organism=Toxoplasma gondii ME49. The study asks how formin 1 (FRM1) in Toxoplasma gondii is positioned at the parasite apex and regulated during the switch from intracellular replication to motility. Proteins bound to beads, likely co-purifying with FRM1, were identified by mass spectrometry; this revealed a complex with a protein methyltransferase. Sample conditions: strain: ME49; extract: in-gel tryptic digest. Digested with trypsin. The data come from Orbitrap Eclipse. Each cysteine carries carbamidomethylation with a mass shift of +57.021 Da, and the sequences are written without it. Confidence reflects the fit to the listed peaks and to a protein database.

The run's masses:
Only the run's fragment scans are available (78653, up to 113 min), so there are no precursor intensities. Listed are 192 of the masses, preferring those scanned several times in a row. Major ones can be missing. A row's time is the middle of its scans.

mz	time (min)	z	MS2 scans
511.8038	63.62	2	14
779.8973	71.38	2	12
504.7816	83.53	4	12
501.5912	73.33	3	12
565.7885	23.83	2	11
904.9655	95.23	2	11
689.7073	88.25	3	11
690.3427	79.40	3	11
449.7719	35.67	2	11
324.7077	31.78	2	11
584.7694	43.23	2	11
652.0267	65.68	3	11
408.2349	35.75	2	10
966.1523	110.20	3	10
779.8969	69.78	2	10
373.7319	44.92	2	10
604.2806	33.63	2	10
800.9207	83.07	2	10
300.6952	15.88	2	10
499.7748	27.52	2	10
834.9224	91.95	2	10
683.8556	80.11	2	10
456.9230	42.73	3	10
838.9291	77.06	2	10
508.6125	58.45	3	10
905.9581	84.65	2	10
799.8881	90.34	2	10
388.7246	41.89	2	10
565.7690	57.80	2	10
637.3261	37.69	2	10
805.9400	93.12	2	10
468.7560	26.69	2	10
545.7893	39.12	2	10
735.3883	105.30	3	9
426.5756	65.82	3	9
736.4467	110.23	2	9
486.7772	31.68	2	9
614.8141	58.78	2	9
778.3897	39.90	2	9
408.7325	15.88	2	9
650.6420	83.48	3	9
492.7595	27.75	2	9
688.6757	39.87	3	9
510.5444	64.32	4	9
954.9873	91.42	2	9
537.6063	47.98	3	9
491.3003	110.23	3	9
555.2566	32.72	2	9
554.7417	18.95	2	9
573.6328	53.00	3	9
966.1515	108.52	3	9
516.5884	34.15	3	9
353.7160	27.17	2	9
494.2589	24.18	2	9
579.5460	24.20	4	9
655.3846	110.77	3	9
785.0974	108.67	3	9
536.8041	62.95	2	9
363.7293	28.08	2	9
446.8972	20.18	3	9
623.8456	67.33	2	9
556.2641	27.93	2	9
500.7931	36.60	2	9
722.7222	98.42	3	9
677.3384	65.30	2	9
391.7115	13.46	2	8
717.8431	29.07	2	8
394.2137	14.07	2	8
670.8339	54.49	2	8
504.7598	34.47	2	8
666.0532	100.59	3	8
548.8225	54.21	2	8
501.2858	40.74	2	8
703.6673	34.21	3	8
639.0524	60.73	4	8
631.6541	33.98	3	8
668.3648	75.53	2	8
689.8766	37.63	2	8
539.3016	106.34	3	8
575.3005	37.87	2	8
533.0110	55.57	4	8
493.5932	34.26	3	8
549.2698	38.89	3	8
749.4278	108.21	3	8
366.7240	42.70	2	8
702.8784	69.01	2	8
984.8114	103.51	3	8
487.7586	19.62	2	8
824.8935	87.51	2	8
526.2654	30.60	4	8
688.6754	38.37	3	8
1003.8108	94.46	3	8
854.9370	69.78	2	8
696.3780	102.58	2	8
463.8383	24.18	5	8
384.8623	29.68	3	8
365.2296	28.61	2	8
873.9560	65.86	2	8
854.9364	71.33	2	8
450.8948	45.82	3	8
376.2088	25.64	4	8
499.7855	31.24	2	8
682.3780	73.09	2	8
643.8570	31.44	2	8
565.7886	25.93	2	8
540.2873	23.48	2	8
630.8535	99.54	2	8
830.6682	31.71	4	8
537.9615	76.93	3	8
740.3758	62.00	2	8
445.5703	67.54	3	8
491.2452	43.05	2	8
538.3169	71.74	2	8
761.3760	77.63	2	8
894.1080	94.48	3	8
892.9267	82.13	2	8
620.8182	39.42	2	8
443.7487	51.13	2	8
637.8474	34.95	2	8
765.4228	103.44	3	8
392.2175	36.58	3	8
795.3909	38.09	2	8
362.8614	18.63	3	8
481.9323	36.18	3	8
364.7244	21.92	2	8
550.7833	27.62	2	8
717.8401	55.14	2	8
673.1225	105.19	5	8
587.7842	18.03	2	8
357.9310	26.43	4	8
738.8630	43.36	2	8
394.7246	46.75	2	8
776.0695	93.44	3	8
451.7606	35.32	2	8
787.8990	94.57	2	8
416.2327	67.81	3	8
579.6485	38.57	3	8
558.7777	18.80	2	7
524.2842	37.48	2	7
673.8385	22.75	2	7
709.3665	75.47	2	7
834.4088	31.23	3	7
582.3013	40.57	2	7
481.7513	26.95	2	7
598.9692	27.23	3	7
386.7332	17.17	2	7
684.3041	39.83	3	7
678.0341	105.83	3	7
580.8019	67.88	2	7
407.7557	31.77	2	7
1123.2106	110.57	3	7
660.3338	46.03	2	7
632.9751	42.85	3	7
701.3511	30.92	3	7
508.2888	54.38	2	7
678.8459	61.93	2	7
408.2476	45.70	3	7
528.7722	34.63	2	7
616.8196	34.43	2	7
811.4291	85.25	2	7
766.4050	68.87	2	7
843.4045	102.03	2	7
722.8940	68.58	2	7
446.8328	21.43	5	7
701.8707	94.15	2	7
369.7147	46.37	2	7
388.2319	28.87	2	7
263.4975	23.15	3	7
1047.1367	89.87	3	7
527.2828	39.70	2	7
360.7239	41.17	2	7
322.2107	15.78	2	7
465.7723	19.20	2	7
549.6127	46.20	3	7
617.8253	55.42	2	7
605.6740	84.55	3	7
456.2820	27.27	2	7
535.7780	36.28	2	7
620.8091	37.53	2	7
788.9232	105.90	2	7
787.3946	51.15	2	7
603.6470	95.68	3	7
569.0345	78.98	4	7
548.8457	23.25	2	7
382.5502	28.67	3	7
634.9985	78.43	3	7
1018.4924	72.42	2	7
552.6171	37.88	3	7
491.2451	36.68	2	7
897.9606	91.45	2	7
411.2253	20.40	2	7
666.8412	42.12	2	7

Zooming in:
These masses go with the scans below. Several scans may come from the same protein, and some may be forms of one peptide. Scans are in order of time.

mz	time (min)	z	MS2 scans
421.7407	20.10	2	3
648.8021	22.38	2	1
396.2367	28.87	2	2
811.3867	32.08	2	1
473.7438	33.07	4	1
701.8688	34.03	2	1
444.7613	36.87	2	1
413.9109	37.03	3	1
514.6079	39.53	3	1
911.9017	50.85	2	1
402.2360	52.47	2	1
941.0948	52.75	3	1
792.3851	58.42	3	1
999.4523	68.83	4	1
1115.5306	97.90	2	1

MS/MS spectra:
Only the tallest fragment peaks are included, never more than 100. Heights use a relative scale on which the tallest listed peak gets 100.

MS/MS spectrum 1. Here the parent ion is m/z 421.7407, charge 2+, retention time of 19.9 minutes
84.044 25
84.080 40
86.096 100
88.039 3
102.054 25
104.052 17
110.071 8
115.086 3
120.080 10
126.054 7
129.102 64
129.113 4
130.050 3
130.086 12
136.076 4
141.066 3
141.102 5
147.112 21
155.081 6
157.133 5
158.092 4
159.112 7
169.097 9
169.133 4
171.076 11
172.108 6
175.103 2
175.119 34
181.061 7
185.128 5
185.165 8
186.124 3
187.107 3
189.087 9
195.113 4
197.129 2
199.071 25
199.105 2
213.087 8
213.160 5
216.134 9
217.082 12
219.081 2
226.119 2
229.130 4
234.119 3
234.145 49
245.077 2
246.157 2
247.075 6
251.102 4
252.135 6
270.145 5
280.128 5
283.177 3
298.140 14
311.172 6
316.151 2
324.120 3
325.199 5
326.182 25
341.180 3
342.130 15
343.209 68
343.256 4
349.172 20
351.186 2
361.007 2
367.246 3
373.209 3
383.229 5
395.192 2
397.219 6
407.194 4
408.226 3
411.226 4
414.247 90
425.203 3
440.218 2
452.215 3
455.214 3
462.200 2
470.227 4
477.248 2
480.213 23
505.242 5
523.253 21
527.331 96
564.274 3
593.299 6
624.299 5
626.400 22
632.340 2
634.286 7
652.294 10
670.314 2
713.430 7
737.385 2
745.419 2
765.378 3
Fragment ions: {"84.044": "Imm-E-H2O", "86.096": "Imm-L/I", "102.054": "a1", "129.113": "Imm-R", "141.102": "internal AP-CO", "157.133": "internal LA-CO", "158.092": "y1-NH3", "159.112": "internal SV-CO", "169.097": "internal AP", "175.119": "y1", "185.128": "internal LA", "185.165": "internal VL-CO", "187.107": "internal SV", "189.087": "a2", "199.071": "b2-H2O", "213.160": "internal VL", "217.082": "b2", "229.130": "y2-NH3", "246.157": "y2", "298.140": "b3-H2O", "316.151": "b3", "325.199": "y3-H2O", "326.182": "y3-NH3", "343.209": "y3", "397.219": "y4-NH3", "411.226": "b4-H2O", "414.247": "y4", "527.331": "y5", "626.400": "y6", "713.430": "y7"}
First choice: ESVLAPAR
Probability correct: 0.99
Source protein: MIF4G domain-containing protein (TGME49_254940, S8GIF7)

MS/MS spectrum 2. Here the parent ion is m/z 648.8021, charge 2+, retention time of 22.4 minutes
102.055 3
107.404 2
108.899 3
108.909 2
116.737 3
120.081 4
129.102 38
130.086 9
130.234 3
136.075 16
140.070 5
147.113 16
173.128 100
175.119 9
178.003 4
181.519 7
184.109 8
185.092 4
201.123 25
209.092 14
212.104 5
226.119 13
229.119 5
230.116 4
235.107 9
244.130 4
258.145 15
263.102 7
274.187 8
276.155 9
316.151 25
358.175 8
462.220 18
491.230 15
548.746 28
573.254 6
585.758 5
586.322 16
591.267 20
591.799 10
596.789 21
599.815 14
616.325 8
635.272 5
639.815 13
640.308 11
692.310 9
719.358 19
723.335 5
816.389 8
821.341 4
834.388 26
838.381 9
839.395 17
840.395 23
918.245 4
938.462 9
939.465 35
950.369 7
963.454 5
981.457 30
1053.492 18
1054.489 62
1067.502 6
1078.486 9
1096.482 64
Fragment ions: {"102.055": "Imm-E", "120.081": "Imm-F", "129.102": "y1-H2O", "130.086": "y1-NH3", "147.113": "y1", "173.128": "a2", "201.123": "b2", "229.119": "internal LD", "235.107": "internal DF-CO", "244.130": "internal DK", "258.145": "y2-H2O", "263.102": "internal DF", "276.155": "y2", "316.151": "b3", "462.220": "y4", "491.230": "y8 2+", "548.746": "y9 2+", "573.254": "y5-H2O", "591.267": "y5", "719.358": "y6", "834.388": "y7", "963.454": "y8-H2O", "981.457": "y8", "1096.482": "y9"}
First choice: SLDFDKEGEEK
Probability correct: 0.99
Source protein: MIF4G domain-containing protein (TGME49_254940, S8GIF7)

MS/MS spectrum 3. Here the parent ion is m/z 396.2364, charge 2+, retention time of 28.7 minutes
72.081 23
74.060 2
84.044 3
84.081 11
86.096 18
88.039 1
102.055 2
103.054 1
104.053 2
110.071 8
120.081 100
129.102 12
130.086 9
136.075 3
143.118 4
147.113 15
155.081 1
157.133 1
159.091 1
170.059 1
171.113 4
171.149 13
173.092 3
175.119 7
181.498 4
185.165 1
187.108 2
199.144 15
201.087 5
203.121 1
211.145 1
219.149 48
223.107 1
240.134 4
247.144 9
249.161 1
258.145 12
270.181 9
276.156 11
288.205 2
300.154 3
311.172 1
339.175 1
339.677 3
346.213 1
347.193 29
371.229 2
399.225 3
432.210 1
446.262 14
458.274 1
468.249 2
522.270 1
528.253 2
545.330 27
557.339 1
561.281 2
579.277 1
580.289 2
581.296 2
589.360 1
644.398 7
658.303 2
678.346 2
Fragment ions: {"72.081": "Imm-V", "84.044": "Imm-E-H2O", "84.081": "Imm-K-NH3", "102.055": "Imm-E", "120.081": "Imm-F", "129.102": "y1-H2O", "130.086": "y1-NH3", "143.118": "internal VA-CO", "147.113": "y1", "171.113": "internal VA", "171.149": "internal VV-CO", "173.092": "internal AE-CO", "199.144": "internal VV", "201.087": "internal AE", "219.149": "a2", "247.144": "b2", "258.145": "y2-H2O", "270.181": "internal VVA", "276.156": "y2", "300.154": "internal VAE", "346.213": "b3", "347.193": "y3", "399.225": "internal VVAE", "446.262": "y4", "545.330": "y5", "644.398": "y6"}
First choice: FVVVAEK
Probability correct: 0.99
Source protein: MIF4G domain-containing protein (TGME49_254940, S8GIF7)

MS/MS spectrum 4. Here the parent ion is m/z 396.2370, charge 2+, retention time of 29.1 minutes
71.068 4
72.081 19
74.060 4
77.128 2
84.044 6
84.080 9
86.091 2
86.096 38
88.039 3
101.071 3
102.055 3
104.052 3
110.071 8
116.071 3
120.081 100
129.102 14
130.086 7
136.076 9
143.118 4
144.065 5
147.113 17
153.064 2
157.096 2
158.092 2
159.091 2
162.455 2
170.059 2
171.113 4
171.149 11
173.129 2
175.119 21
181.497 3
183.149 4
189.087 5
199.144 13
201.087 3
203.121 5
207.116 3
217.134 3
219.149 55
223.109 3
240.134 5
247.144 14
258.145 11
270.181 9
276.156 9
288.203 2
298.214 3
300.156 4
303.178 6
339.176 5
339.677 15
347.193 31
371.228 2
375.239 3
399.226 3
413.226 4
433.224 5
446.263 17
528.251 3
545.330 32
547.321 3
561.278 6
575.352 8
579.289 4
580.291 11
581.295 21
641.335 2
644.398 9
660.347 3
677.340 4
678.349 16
Same precursor as scan 3 and at about the same time. The peaks in common include that scan's b2, y1, y2, y3, y4, y5 and y6.
Fragment ions: {"72.081": "Imm-V", "84.044": "Imm-E-H2O", "84.080": "Imm-K-NH3", "102.055": "Imm-E", "120.081": "Imm-F", "129.102": "y1-H2O", "130.086": "y1-NH3", "143.118": "internal VA-CO", "147.113": "y1", "171.113": "internal VA", "171.149": "internal VV-CO", "199.144": "internal VV", "201.087": "internal AE", "219.149": "a2", "247.144": "b2", "258.145": "y2-H2O", "270.181": "internal VVA", "276.156": "y2", "298.214": "internal VVV", "300.156": "internal VAE", "347.193": "y3", "399.226": "internal VVAE", "446.263": "y4", "545.330": "y5", "644.398": "y6"}
First choice: FVVVAEK
Probability correct: 0.99
Source protein: MIF4G domain-containing protein (TGME49_254940, S8GIF7)

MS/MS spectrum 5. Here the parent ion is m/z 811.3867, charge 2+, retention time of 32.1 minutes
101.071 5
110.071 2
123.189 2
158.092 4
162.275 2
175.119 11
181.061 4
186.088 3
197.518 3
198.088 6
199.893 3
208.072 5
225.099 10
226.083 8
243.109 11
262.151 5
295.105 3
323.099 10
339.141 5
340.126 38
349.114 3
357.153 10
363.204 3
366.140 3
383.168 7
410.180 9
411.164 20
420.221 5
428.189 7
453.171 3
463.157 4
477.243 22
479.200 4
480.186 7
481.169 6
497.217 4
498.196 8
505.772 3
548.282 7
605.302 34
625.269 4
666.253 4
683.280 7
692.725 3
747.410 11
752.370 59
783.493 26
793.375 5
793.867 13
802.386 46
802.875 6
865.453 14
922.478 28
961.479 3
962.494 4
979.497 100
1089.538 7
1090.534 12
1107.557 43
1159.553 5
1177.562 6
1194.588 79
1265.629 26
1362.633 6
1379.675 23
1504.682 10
Fragment ions: {"101.071": "a1", "158.092": "y1-NH3", "175.119": "y1", "186.088": "internal NA", "225.099": "b2-H2O", "226.083": "b2-NH3", "243.109": "b2", "262.151": "y2", "339.141": "b3-H2O", "340.126": "b3-NH3", "357.153": "b3", "410.180": "b4-H2O", "411.164": "b4-NH3", "420.221": "y4", "428.189": "b4", "477.243": "y5", "497.217": "b5-H2O", "498.196": "b5-NH3", "548.282": "y6", "605.302": "y7", "625.269": "b6-H2O", "683.280": "b7-NH3", "752.370": "y8", "802.386": "precursor-H2O 2+", "802.875": "precursor-NH3 2+", "865.453": "y9", "922.478": "y10", "961.479": "y11-H2O", "979.497": "y11", "1089.538": "y12-H2O", "1090.534": "y12-NH3", "1107.557": "y12", "1177.562": "y13-NH3", "1194.588": "y13", "1265.629": "y14", "1362.633": "y15-NH3", "1379.675": "y15"}
First choice: QNNASQGGIFGAGGTSR
Probability correct: 0.99
Source protein: MIF4G domain-containing protein (TGME49_254940, S8GIF7)

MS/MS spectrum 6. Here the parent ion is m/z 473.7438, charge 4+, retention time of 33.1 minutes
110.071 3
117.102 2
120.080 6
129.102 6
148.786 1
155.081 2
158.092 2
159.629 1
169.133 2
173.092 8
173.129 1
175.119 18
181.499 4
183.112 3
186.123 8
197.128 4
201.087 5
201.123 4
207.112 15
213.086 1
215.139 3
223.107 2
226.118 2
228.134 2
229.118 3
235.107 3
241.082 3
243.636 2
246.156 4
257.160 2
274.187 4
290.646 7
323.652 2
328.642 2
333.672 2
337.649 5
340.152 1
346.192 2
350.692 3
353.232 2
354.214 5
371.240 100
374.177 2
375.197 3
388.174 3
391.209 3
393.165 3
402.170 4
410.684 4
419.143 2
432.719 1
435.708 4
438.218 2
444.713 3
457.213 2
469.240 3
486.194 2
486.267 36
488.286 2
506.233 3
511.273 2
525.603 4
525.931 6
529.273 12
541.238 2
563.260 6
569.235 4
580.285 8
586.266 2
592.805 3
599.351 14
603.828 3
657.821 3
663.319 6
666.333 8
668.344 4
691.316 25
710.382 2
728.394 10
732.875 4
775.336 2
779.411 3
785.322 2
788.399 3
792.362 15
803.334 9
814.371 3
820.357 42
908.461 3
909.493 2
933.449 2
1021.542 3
Fragment ions: {"110.071": "Imm-H", "158.092": "y1-NH3", "173.092": "a2", "175.119": "y1", "201.087": "b2", "246.156": "y2", "333.672": "y6 2+", "375.197": "y3", "469.240": "precursor-H2O 4+", "511.273": "y9 2+", "529.273": "y5", "603.828": "y11 2+", "666.333": "y6", "668.344": "y12 2+", "732.875": "y13 2+", "779.411": "y7", "788.399": "y14-NH3 2+", "908.461": "y8", "1021.542": "y9"}
First choice: AEVQEEGKLELHGPEAR
Probability correct: 0.99
Source protein: MIF4G domain-containing protein (TGME49_254940, S8GIF7)
Probable second peptide in the scan: SFRDGQEIDPVR (3+), giving b2 235.107, y2 274.187, y3 371.240, b3 391.209, y4 486.267, b4 506.233, b5 563.260, y5 599.351, b6 691.316, y6 728.394, b7 820.357

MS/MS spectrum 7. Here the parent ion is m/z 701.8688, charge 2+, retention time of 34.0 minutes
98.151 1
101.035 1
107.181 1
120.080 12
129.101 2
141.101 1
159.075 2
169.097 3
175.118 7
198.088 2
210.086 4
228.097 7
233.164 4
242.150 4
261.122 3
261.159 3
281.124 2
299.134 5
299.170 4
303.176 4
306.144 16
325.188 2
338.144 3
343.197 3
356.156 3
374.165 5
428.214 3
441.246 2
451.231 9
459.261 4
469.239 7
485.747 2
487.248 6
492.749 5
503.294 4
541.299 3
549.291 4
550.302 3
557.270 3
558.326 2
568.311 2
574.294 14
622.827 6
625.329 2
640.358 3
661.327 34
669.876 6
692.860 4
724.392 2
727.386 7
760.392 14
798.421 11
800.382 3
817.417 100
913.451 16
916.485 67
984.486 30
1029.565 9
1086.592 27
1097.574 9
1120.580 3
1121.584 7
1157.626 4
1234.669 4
Fragment ions: {"175.118": "y1", "228.097": "b3-H2O", "242.150": "internal AGL", "299.134": "b4-H2O", "303.176": "y2", "343.197": "internal TAGL", "356.156": "b5-H2O", "374.165": "b5", "469.239": "b6-H2O", "487.248": "b6", "557.270": "y5-NH3", "568.311": "b7-H2O", "574.294": "y5", "625.329": "b8-H2O", "661.327": "y6", "692.860": "precursor-H2O 2+", "724.392": "b9-H2O", "760.392": "y7", "800.382": "y8-NH3", "817.417": "y8", "916.485": "y9", "1029.565": "y10", "1086.592": "y11", "1157.626": "y12"}
First choice: GSTAGLVGVSPSSQR
Probability correct: 0.99
Source protein: MIF4G domain-containing protein (TGME49_254940, S8GIF7)

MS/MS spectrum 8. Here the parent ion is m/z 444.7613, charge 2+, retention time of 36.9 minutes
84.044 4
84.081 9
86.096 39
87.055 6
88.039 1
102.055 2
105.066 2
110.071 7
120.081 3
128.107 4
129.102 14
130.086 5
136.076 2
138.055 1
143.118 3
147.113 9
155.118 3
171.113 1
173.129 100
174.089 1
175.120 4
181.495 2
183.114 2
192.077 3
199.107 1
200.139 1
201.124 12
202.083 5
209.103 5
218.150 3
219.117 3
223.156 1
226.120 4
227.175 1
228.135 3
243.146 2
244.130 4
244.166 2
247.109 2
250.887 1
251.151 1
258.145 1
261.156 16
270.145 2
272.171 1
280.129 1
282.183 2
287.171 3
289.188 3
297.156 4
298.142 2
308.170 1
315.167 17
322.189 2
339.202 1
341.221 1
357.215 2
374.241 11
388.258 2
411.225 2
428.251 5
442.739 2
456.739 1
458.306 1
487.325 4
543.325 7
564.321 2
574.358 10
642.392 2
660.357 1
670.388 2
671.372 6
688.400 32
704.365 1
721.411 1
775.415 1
Fragment ions: {"84.081": "Imm-K-NH3", "86.096": "Imm-L/I", "87.055": "Imm-N", "129.102": "y1-H2O", "130.086": "y1-NH3", "147.113": "y1", "173.129": "a2", "174.089": "internal NS-CO", "183.114": "b2-H2O", "200.139": "internal IN-CO", "201.124": "b2", "202.083": "internal NS", "227.175": "internal LL", "228.135": "internal IN", "243.146": "y2-H2O", "244.130": "y2-NH3", "244.166": "y4 2+", "261.156": "y2", "287.171": "a3", "297.156": "b3-H2O", "298.142": "b3-NH3", "315.167": "b3", "341.221": "internal LLN", "357.215": "y3-NH3", "374.241": "y3", "428.251": "internal INSL", "487.325": "y4", "574.358": "y5", "670.388": "y6-H2O", "671.372": "y6-NH3", "688.400": "y6"}
First choice: SINSLLNK
Probability correct: 0.99
Source protein: MIF4G domain-containing protein (TGME49_254940, S8GIF7)

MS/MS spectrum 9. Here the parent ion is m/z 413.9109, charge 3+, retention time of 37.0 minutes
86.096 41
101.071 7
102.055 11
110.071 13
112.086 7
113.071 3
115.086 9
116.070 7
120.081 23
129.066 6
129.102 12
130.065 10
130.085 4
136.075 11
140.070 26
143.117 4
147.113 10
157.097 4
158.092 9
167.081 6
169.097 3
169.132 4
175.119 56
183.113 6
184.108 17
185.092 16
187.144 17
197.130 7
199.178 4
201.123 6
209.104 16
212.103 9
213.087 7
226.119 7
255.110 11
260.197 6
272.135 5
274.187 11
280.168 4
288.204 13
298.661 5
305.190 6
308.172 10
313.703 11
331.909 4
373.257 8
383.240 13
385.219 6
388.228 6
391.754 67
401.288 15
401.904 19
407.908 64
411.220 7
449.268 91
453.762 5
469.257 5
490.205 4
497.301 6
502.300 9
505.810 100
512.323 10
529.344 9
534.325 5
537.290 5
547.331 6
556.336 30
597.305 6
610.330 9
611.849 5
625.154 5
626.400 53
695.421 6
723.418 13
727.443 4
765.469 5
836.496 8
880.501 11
Fragment ions: {"86.096": "Imm-L/I", "101.071": "a1", "112.086": "Imm-R-NH3", "158.092": "y1-NH3", "175.119": "y1", "212.103": "b2-H2O", "213.087": "b2-NH3", "226.119": "internal PQ", "272.135": "internal DR", "288.204": "y2", "298.661": "b5-H2O 2+", "305.190": "y5-NH3 2+", "313.703": "y5 2+", "383.240": "y6-NH3 2+", "385.219": "internal LDR", "391.754": "y6 2+", "401.288": "y3", "407.908": "precursor-H2O 3+", "411.220": "b7-H2O 2+", "449.268": "y7 2+", "497.301": "y8-NH3 2+", "505.810": "y8 2+", "512.323": "y4-NH3", "529.344": "y4", "547.331": "y9-H2O 2+", "556.336": "y9 2+", "597.305": "b5-NH3", "626.400": "y5", "765.469": "y6-NH3", "880.501": "y7-NH3"}
First choice: QTLDRPQLLR
Probability correct: 0.99
Source protein: MIF4G domain-containing protein (TGME49_254940, S8GIF7)

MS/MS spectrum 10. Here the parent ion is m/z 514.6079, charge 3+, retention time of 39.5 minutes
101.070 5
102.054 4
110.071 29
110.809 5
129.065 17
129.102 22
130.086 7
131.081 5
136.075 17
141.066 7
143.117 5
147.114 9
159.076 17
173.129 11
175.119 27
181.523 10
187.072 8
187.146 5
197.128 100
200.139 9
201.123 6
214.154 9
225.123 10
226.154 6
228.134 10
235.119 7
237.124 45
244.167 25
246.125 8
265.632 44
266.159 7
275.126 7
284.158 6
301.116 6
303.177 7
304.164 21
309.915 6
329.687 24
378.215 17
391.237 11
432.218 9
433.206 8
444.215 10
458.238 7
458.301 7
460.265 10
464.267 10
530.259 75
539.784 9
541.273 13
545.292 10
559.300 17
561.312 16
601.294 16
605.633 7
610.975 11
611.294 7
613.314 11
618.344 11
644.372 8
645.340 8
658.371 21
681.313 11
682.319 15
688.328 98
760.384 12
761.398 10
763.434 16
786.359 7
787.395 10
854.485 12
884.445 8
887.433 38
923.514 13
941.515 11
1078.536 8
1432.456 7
Fragment ions: {"102.054": "Imm-E", "110.071": "Imm-H", "131.081": "internal SA-CO", "141.066": "internal SA-H2O", "159.076": "internal SA", "175.119": "y1", "197.128": "internal PV", "200.139": "a3", "228.134": "b3", "235.119": "internal HP", "265.632": "y4 2+", "284.158": "internal PVS", "304.164": "y2", "329.687": "b7 2+", "378.215": "b8 2+", "391.237": "internal PPPV", "433.206": "y3", "464.267": "b5", "530.259": "y4", "539.784": "y10 2+", "561.312": "b6", "601.294": "y5", "658.371": "b7", "688.328": "y6", "787.395": "y7", "854.485": "b9", "884.445": "y8", "923.514": "b10-H2O", "941.515": "b10", "1078.536": "y10"}
First choice: GGIVHPPPVSAPEER
Probability correct: 0.99
Source protein: MIF4G domain-containing protein (TGME49_254940, S8GIF7)

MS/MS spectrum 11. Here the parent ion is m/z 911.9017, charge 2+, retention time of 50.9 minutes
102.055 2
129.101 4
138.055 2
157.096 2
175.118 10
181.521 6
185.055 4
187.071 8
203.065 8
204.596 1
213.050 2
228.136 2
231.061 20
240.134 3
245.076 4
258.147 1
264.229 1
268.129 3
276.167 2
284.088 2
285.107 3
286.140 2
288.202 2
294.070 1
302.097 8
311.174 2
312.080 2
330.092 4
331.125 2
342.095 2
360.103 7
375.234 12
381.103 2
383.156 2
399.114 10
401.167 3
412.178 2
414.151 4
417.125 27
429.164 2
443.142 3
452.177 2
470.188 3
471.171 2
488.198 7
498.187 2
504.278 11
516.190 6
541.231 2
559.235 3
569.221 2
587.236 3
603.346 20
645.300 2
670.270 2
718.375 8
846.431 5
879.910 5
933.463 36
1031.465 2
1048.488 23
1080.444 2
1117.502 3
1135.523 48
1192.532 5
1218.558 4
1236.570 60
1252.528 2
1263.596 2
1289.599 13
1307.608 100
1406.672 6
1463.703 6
Fragment ions: {"102.055": "Imm-E", "129.101": "internal GV-CO", "157.096": "internal GV", "175.118": "y1", "187.071": "internal EG", "203.065": "a2", "213.050": "b2-H2O", "228.136": "internal GVA", "231.061": "b2", "245.076": "internal DE", "268.129": "internal EGV-H2O", "284.088": "internal DEG-H2O", "286.140": "internal EGV", "288.202": "y2", "302.097": "internal DEG", "331.125": "internal DSQ", "342.095": "b3-H2O", "360.103": "b3", "375.234": "y3", "399.114": "b4-H2O", "401.167": "internal DEGV", "417.125": "b4", "488.198": "a5", "498.187": "b5-H2O", "504.278": "y4", "516.190": "b5", "559.235": "a6", "569.221": "b6-H2O", "587.236": "b6", "603.346": "y5", "645.300": "y12-H2O 2+", "670.270": "b7-H2O", "718.375": "y6", "846.431": "y7", "933.463": "y8", "1031.465": "y9-NH3", "1048.488": "y9", "1117.502": "y10-H2O", "1135.523": "y10", "1218.558": "y11-H2O", "1236.570": "y11", "1289.599": "y12-H2O", "1307.608": "y12", "1406.672": "y13", "1463.703": "y14"}
First choice: DDEGVATSDSQDVESLR
Probability correct: 0.99
Source protein: MIF4G domain-containing protein (TGME49_254940, S8GIF7)

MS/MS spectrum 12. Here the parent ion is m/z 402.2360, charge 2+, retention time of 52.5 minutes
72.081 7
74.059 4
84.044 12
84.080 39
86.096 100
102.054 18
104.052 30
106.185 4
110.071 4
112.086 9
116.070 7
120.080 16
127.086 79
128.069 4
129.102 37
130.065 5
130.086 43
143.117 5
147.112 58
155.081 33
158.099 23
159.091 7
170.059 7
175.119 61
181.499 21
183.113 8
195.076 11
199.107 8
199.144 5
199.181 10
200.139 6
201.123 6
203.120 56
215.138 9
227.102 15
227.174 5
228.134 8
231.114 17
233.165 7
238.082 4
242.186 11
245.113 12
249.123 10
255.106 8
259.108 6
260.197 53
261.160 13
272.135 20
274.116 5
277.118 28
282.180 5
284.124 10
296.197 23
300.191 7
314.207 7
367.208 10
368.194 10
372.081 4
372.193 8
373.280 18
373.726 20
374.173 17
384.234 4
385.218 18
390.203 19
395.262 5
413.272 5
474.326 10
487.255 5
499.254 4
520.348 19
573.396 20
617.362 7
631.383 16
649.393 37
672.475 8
Fragment ions: {"84.044": "Imm-E-H2O", "84.080": "Imm-K-NH3", "86.096": "Imm-L/I", "102.054": "Imm-E", "120.080": "Imm-F", "127.086": "a2", "129.102": "y1-H2O", "130.086": "y1-NH3", "147.112": "y1", "155.081": "b2", "242.186": "y2-H2O", "260.197": "y2", "284.124": "b3", "372.193": "internal EFL-H2O", "373.280": "y3", "373.726": "y6 2+", "374.173": "internal PEF", "390.203": "internal EFL", "487.255": "internal PEFL", "520.348": "y4", "631.383": "y5-H2O", "649.393": "y5"}
First choice: GPEFLLK
Probability correct: 0.99
Source protein: MIF4G domain-containing protein (TGME49_254940, S8GIF7)

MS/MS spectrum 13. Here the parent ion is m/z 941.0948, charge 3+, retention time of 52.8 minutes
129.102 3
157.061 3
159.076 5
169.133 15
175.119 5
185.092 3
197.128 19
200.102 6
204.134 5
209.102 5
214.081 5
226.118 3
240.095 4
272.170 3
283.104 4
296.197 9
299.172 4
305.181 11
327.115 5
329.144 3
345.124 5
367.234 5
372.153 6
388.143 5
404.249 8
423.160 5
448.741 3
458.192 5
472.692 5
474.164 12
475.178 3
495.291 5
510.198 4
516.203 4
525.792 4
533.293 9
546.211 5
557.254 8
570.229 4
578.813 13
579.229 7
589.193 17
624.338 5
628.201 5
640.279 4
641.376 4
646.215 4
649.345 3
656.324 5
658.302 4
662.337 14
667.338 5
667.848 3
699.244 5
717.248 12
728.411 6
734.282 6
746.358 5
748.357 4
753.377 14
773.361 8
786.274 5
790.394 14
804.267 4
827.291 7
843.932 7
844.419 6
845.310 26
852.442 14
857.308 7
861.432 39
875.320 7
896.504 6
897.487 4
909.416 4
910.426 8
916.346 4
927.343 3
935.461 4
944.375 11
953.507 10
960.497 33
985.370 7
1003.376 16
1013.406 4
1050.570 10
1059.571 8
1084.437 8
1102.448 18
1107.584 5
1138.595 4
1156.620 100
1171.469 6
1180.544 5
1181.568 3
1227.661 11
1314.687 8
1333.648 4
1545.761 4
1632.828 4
Fragment ions: {"129.102": "y1-H2O", "159.076": "b2", "169.133": "internal PV-CO", "185.092": "internal PS", "197.128": "internal PV", "200.102": "internal AQ", "204.134": "y2", "296.197": "internal PVV", "299.172": "internal AQV", "305.181": "y3", "329.144": "internal AQE", "345.124": "internal PSC", "367.234": "internal APVV", "372.153": "internal DGAQ", "404.249": "y4", "474.164": "internal PSCE", "495.291": "internal PVVAQ", "533.293": "y5", "578.813": "y11 2+", "589.193": "internal PSCED", "624.338": "internal PVVAQE", "646.215": "internal PSCEDG", "662.337": "y6", "773.361": "y7-NH3", "786.274": "b8-H2O", "790.394": "y7", "857.308": "b9-H2O", "861.432": "y8", "875.320": "b9", "960.497": "y9", "985.370": "b10-H2O", "1003.376": "b10", "1059.571": "y10", "1084.437": "b11-H2O", "1102.448": "b11", "1156.620": "y11", "1171.469": "b12-H2O", "1227.661": "y12", "1314.687": "y13", "1545.761": "y16"}
First choice: SAPSCEDGAQVSSGSSSAPVVAQEEVTGK
Probability correct: 0.99
Source protein: MIF4G domain-containing protein (TGME49_254940, S8GIF7)

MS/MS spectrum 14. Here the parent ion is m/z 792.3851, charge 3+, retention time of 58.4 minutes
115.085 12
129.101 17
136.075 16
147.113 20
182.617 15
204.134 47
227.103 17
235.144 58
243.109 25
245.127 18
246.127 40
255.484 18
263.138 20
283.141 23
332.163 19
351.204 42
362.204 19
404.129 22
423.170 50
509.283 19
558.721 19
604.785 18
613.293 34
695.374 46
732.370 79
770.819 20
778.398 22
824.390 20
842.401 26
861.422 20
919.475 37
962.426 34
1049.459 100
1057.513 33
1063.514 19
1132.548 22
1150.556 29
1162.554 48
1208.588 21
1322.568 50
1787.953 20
Fragment ions: {"129.101": "y1-H2O", "147.113": "y1", "204.134": "y2", "243.109": "b3", "283.141": "internal PAN", "351.204": "y3", "604.785": "y12-NH3 2+", "613.293": "y12 2+", "695.374": "y7", "824.390": "y8-H2O", "842.401": "y8", "919.475": "b10", "1057.513": "y10", "1063.514": "b12", "1132.548": "b13-H2O", "1150.556": "b13"}
First choice: GANAGNAHLLGSSPANTM(+15.99)SGSLFGK
Probability correct: 0.90
Source protein: MIF4G domain-containing protein (TGME49_254940, S8GIF7)

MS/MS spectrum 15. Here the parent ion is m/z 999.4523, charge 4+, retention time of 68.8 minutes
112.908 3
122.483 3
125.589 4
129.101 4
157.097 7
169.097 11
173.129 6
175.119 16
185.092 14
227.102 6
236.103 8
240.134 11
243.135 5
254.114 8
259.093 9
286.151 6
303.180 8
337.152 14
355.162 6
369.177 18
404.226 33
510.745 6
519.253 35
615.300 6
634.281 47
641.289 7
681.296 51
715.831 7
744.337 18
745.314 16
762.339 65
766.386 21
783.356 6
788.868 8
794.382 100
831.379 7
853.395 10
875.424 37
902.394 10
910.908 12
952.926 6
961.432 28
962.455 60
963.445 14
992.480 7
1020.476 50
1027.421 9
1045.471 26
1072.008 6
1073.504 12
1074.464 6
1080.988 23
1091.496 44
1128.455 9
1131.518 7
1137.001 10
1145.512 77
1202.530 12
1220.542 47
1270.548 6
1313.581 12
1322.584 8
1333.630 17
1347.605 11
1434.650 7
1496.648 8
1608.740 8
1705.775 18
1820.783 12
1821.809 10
Fragment ions: {"157.097": "internal PS-CO", "169.097": "internal PA", "175.119": "y1", "185.092": "internal PS", "227.102": "internal PE", "240.134": "internal PAA", "243.135": "internal EI", "259.093": "internal EE", "286.151": "b2", "303.180": "y2", "369.177": "internal PAAE", "404.226": "y3", "510.745": "b8 2+", "519.253": "y4", "615.300": "internal PSSTLE", "634.281": "y5", "641.289": "b16 3+", "681.296": "b5", "715.831": "b12-H2O 2+", "744.337": "y6-H2O", "745.314": "y6-NH3", "762.339": "y6", "766.386": "a6", "788.868": "b13 2+", "794.382": "b6", "853.395": "b14 2+", "875.424": "y7", "902.394": "b15-NH3 2+", "910.908": "b15 2+", "952.926": "b16-NH3 2+", "961.432": "b16 2+", "962.455": "y8", "992.480": "a8", "1020.476": "b8", "1045.471": "b18 2+", "1073.504": "y9-H2O", "1074.464": "y9-NH3", "1080.988": "b19 2+", "1091.496": "y9", "1137.001": "b20-NH3 2+", "1145.512": "b20 2+", "1202.530": "y10-H2O", "1220.542": "y10", "1322.584": "b24-H2O 2+", "1333.630": "y11", "1347.605": "b11", "1608.740": "y14", "1705.775": "b14", "1820.783": "b15"}
First choice: REEHEIPEPTETQEDTPAAEPSSTLEESLQDDTQR
Probability correct: 0.99
Source protein: MIF4G domain-containing protein (TGME49_254940, S8GIF7)

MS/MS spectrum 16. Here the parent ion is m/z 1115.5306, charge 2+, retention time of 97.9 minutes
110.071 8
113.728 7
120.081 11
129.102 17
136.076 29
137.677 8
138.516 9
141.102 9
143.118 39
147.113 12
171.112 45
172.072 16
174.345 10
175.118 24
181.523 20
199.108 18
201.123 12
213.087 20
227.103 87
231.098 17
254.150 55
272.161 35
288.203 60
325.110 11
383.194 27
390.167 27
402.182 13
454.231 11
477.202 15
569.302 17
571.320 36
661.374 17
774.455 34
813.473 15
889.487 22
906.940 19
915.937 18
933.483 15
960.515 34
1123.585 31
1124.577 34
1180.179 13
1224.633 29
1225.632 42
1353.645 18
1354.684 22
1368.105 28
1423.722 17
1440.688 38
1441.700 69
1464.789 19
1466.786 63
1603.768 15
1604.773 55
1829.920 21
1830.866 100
Fragment ions: {"129.102": "y1-H2O", "136.076": "Imm-Y", "143.118": "a2", "147.113": "y1", "171.112": "b2", "254.150": "b3-H2O", "272.161": "b3", "383.194": "b4-H2O", "390.167": "internal PEY", "402.182": "internal LCQ", "477.202": "internal PEYS", "661.374": "y5", "774.455": "y6", "889.487": "y7", "960.515": "y8", "1123.585": "y9", "1224.633": "y10", "1225.632": "y10 isotope", "1440.688": "y12", "1603.768": "y13"}
First choice: AVTEPEYSETYADLCQLLK
Probability correct: 0.99
Source protein: MIF4G domain-containing protein (TGME49_254940, S8GIF7)

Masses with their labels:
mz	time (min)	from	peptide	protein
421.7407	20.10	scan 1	ESVLAPAR	MIF4G domain-containing protein (S8GIF7)
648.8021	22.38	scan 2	SLDFDKEGEEK	MIF4G domain-containing protein (S8GIF7)
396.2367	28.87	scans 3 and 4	FVVVAEK	MIF4G domain-containing protein (S8GIF7)
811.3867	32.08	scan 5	QNNASQGGIFGAGGTSR	MIF4G domain-containing protein (S8GIF7)
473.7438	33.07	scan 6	AEVQEEGKLELHGPEAR	MIF4G domain-containing protein (S8GIF7)
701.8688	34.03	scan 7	GSTAGLVGVSPSSQR	MIF4G domain-containing protein (S8GIF7)
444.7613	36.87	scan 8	SINSLLNK	MIF4G domain-containing protein (S8GIF7)
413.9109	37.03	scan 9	QTLDRPQLLR	MIF4G domain-containing protein (S8GIF7)
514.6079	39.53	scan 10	GGIVHPPPVSAPEER	MIF4G domain-containing protein (S8GIF7)
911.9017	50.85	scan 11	DDEGVATSDSQDVESLR	MIF4G domain-containing protein (S8GIF7)
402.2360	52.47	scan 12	GPEFLLK	MIF4G domain-containing protein (S8GIF7)
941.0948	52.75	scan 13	SAPSCEDGAQVSSGSSSAPVVAQEEVTGK	MIF4G domain-containing protein (S8GIF7)
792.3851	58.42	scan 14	GANAGNAHLLGSSPANTM(+15.99)SGSLFGK	MIF4G domain-containing protein (S8GIF7)
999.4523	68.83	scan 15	REEHEIPEPTETQEDTPAAEPSSTLEESLQDDTQR	MIF4G domain-containing protein (S8GIF7)
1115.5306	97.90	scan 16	AVTEPEYSETYADLCQLLK	MIF4G domain-containing protein (S8GIF7)

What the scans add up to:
- Scans 1, 2, 3, 4, 5, 6, 7, 8, 9, 10, 11, 12, 13, 14, 15 and 16: 15 peptides of MIF4G domain-containing protein (TGME49_254940, S8GIF7). These scans cover residues 2530-2558, 2607-2641, 2705-2712, 2768-2801, 2816-2830, 2838-2852, 2958-2982, 3051-3067, 3109-3115, 3117-3126, 3128-3135, 3141-3147, 3172-3190 and 3193-3203 of its 3822 residues.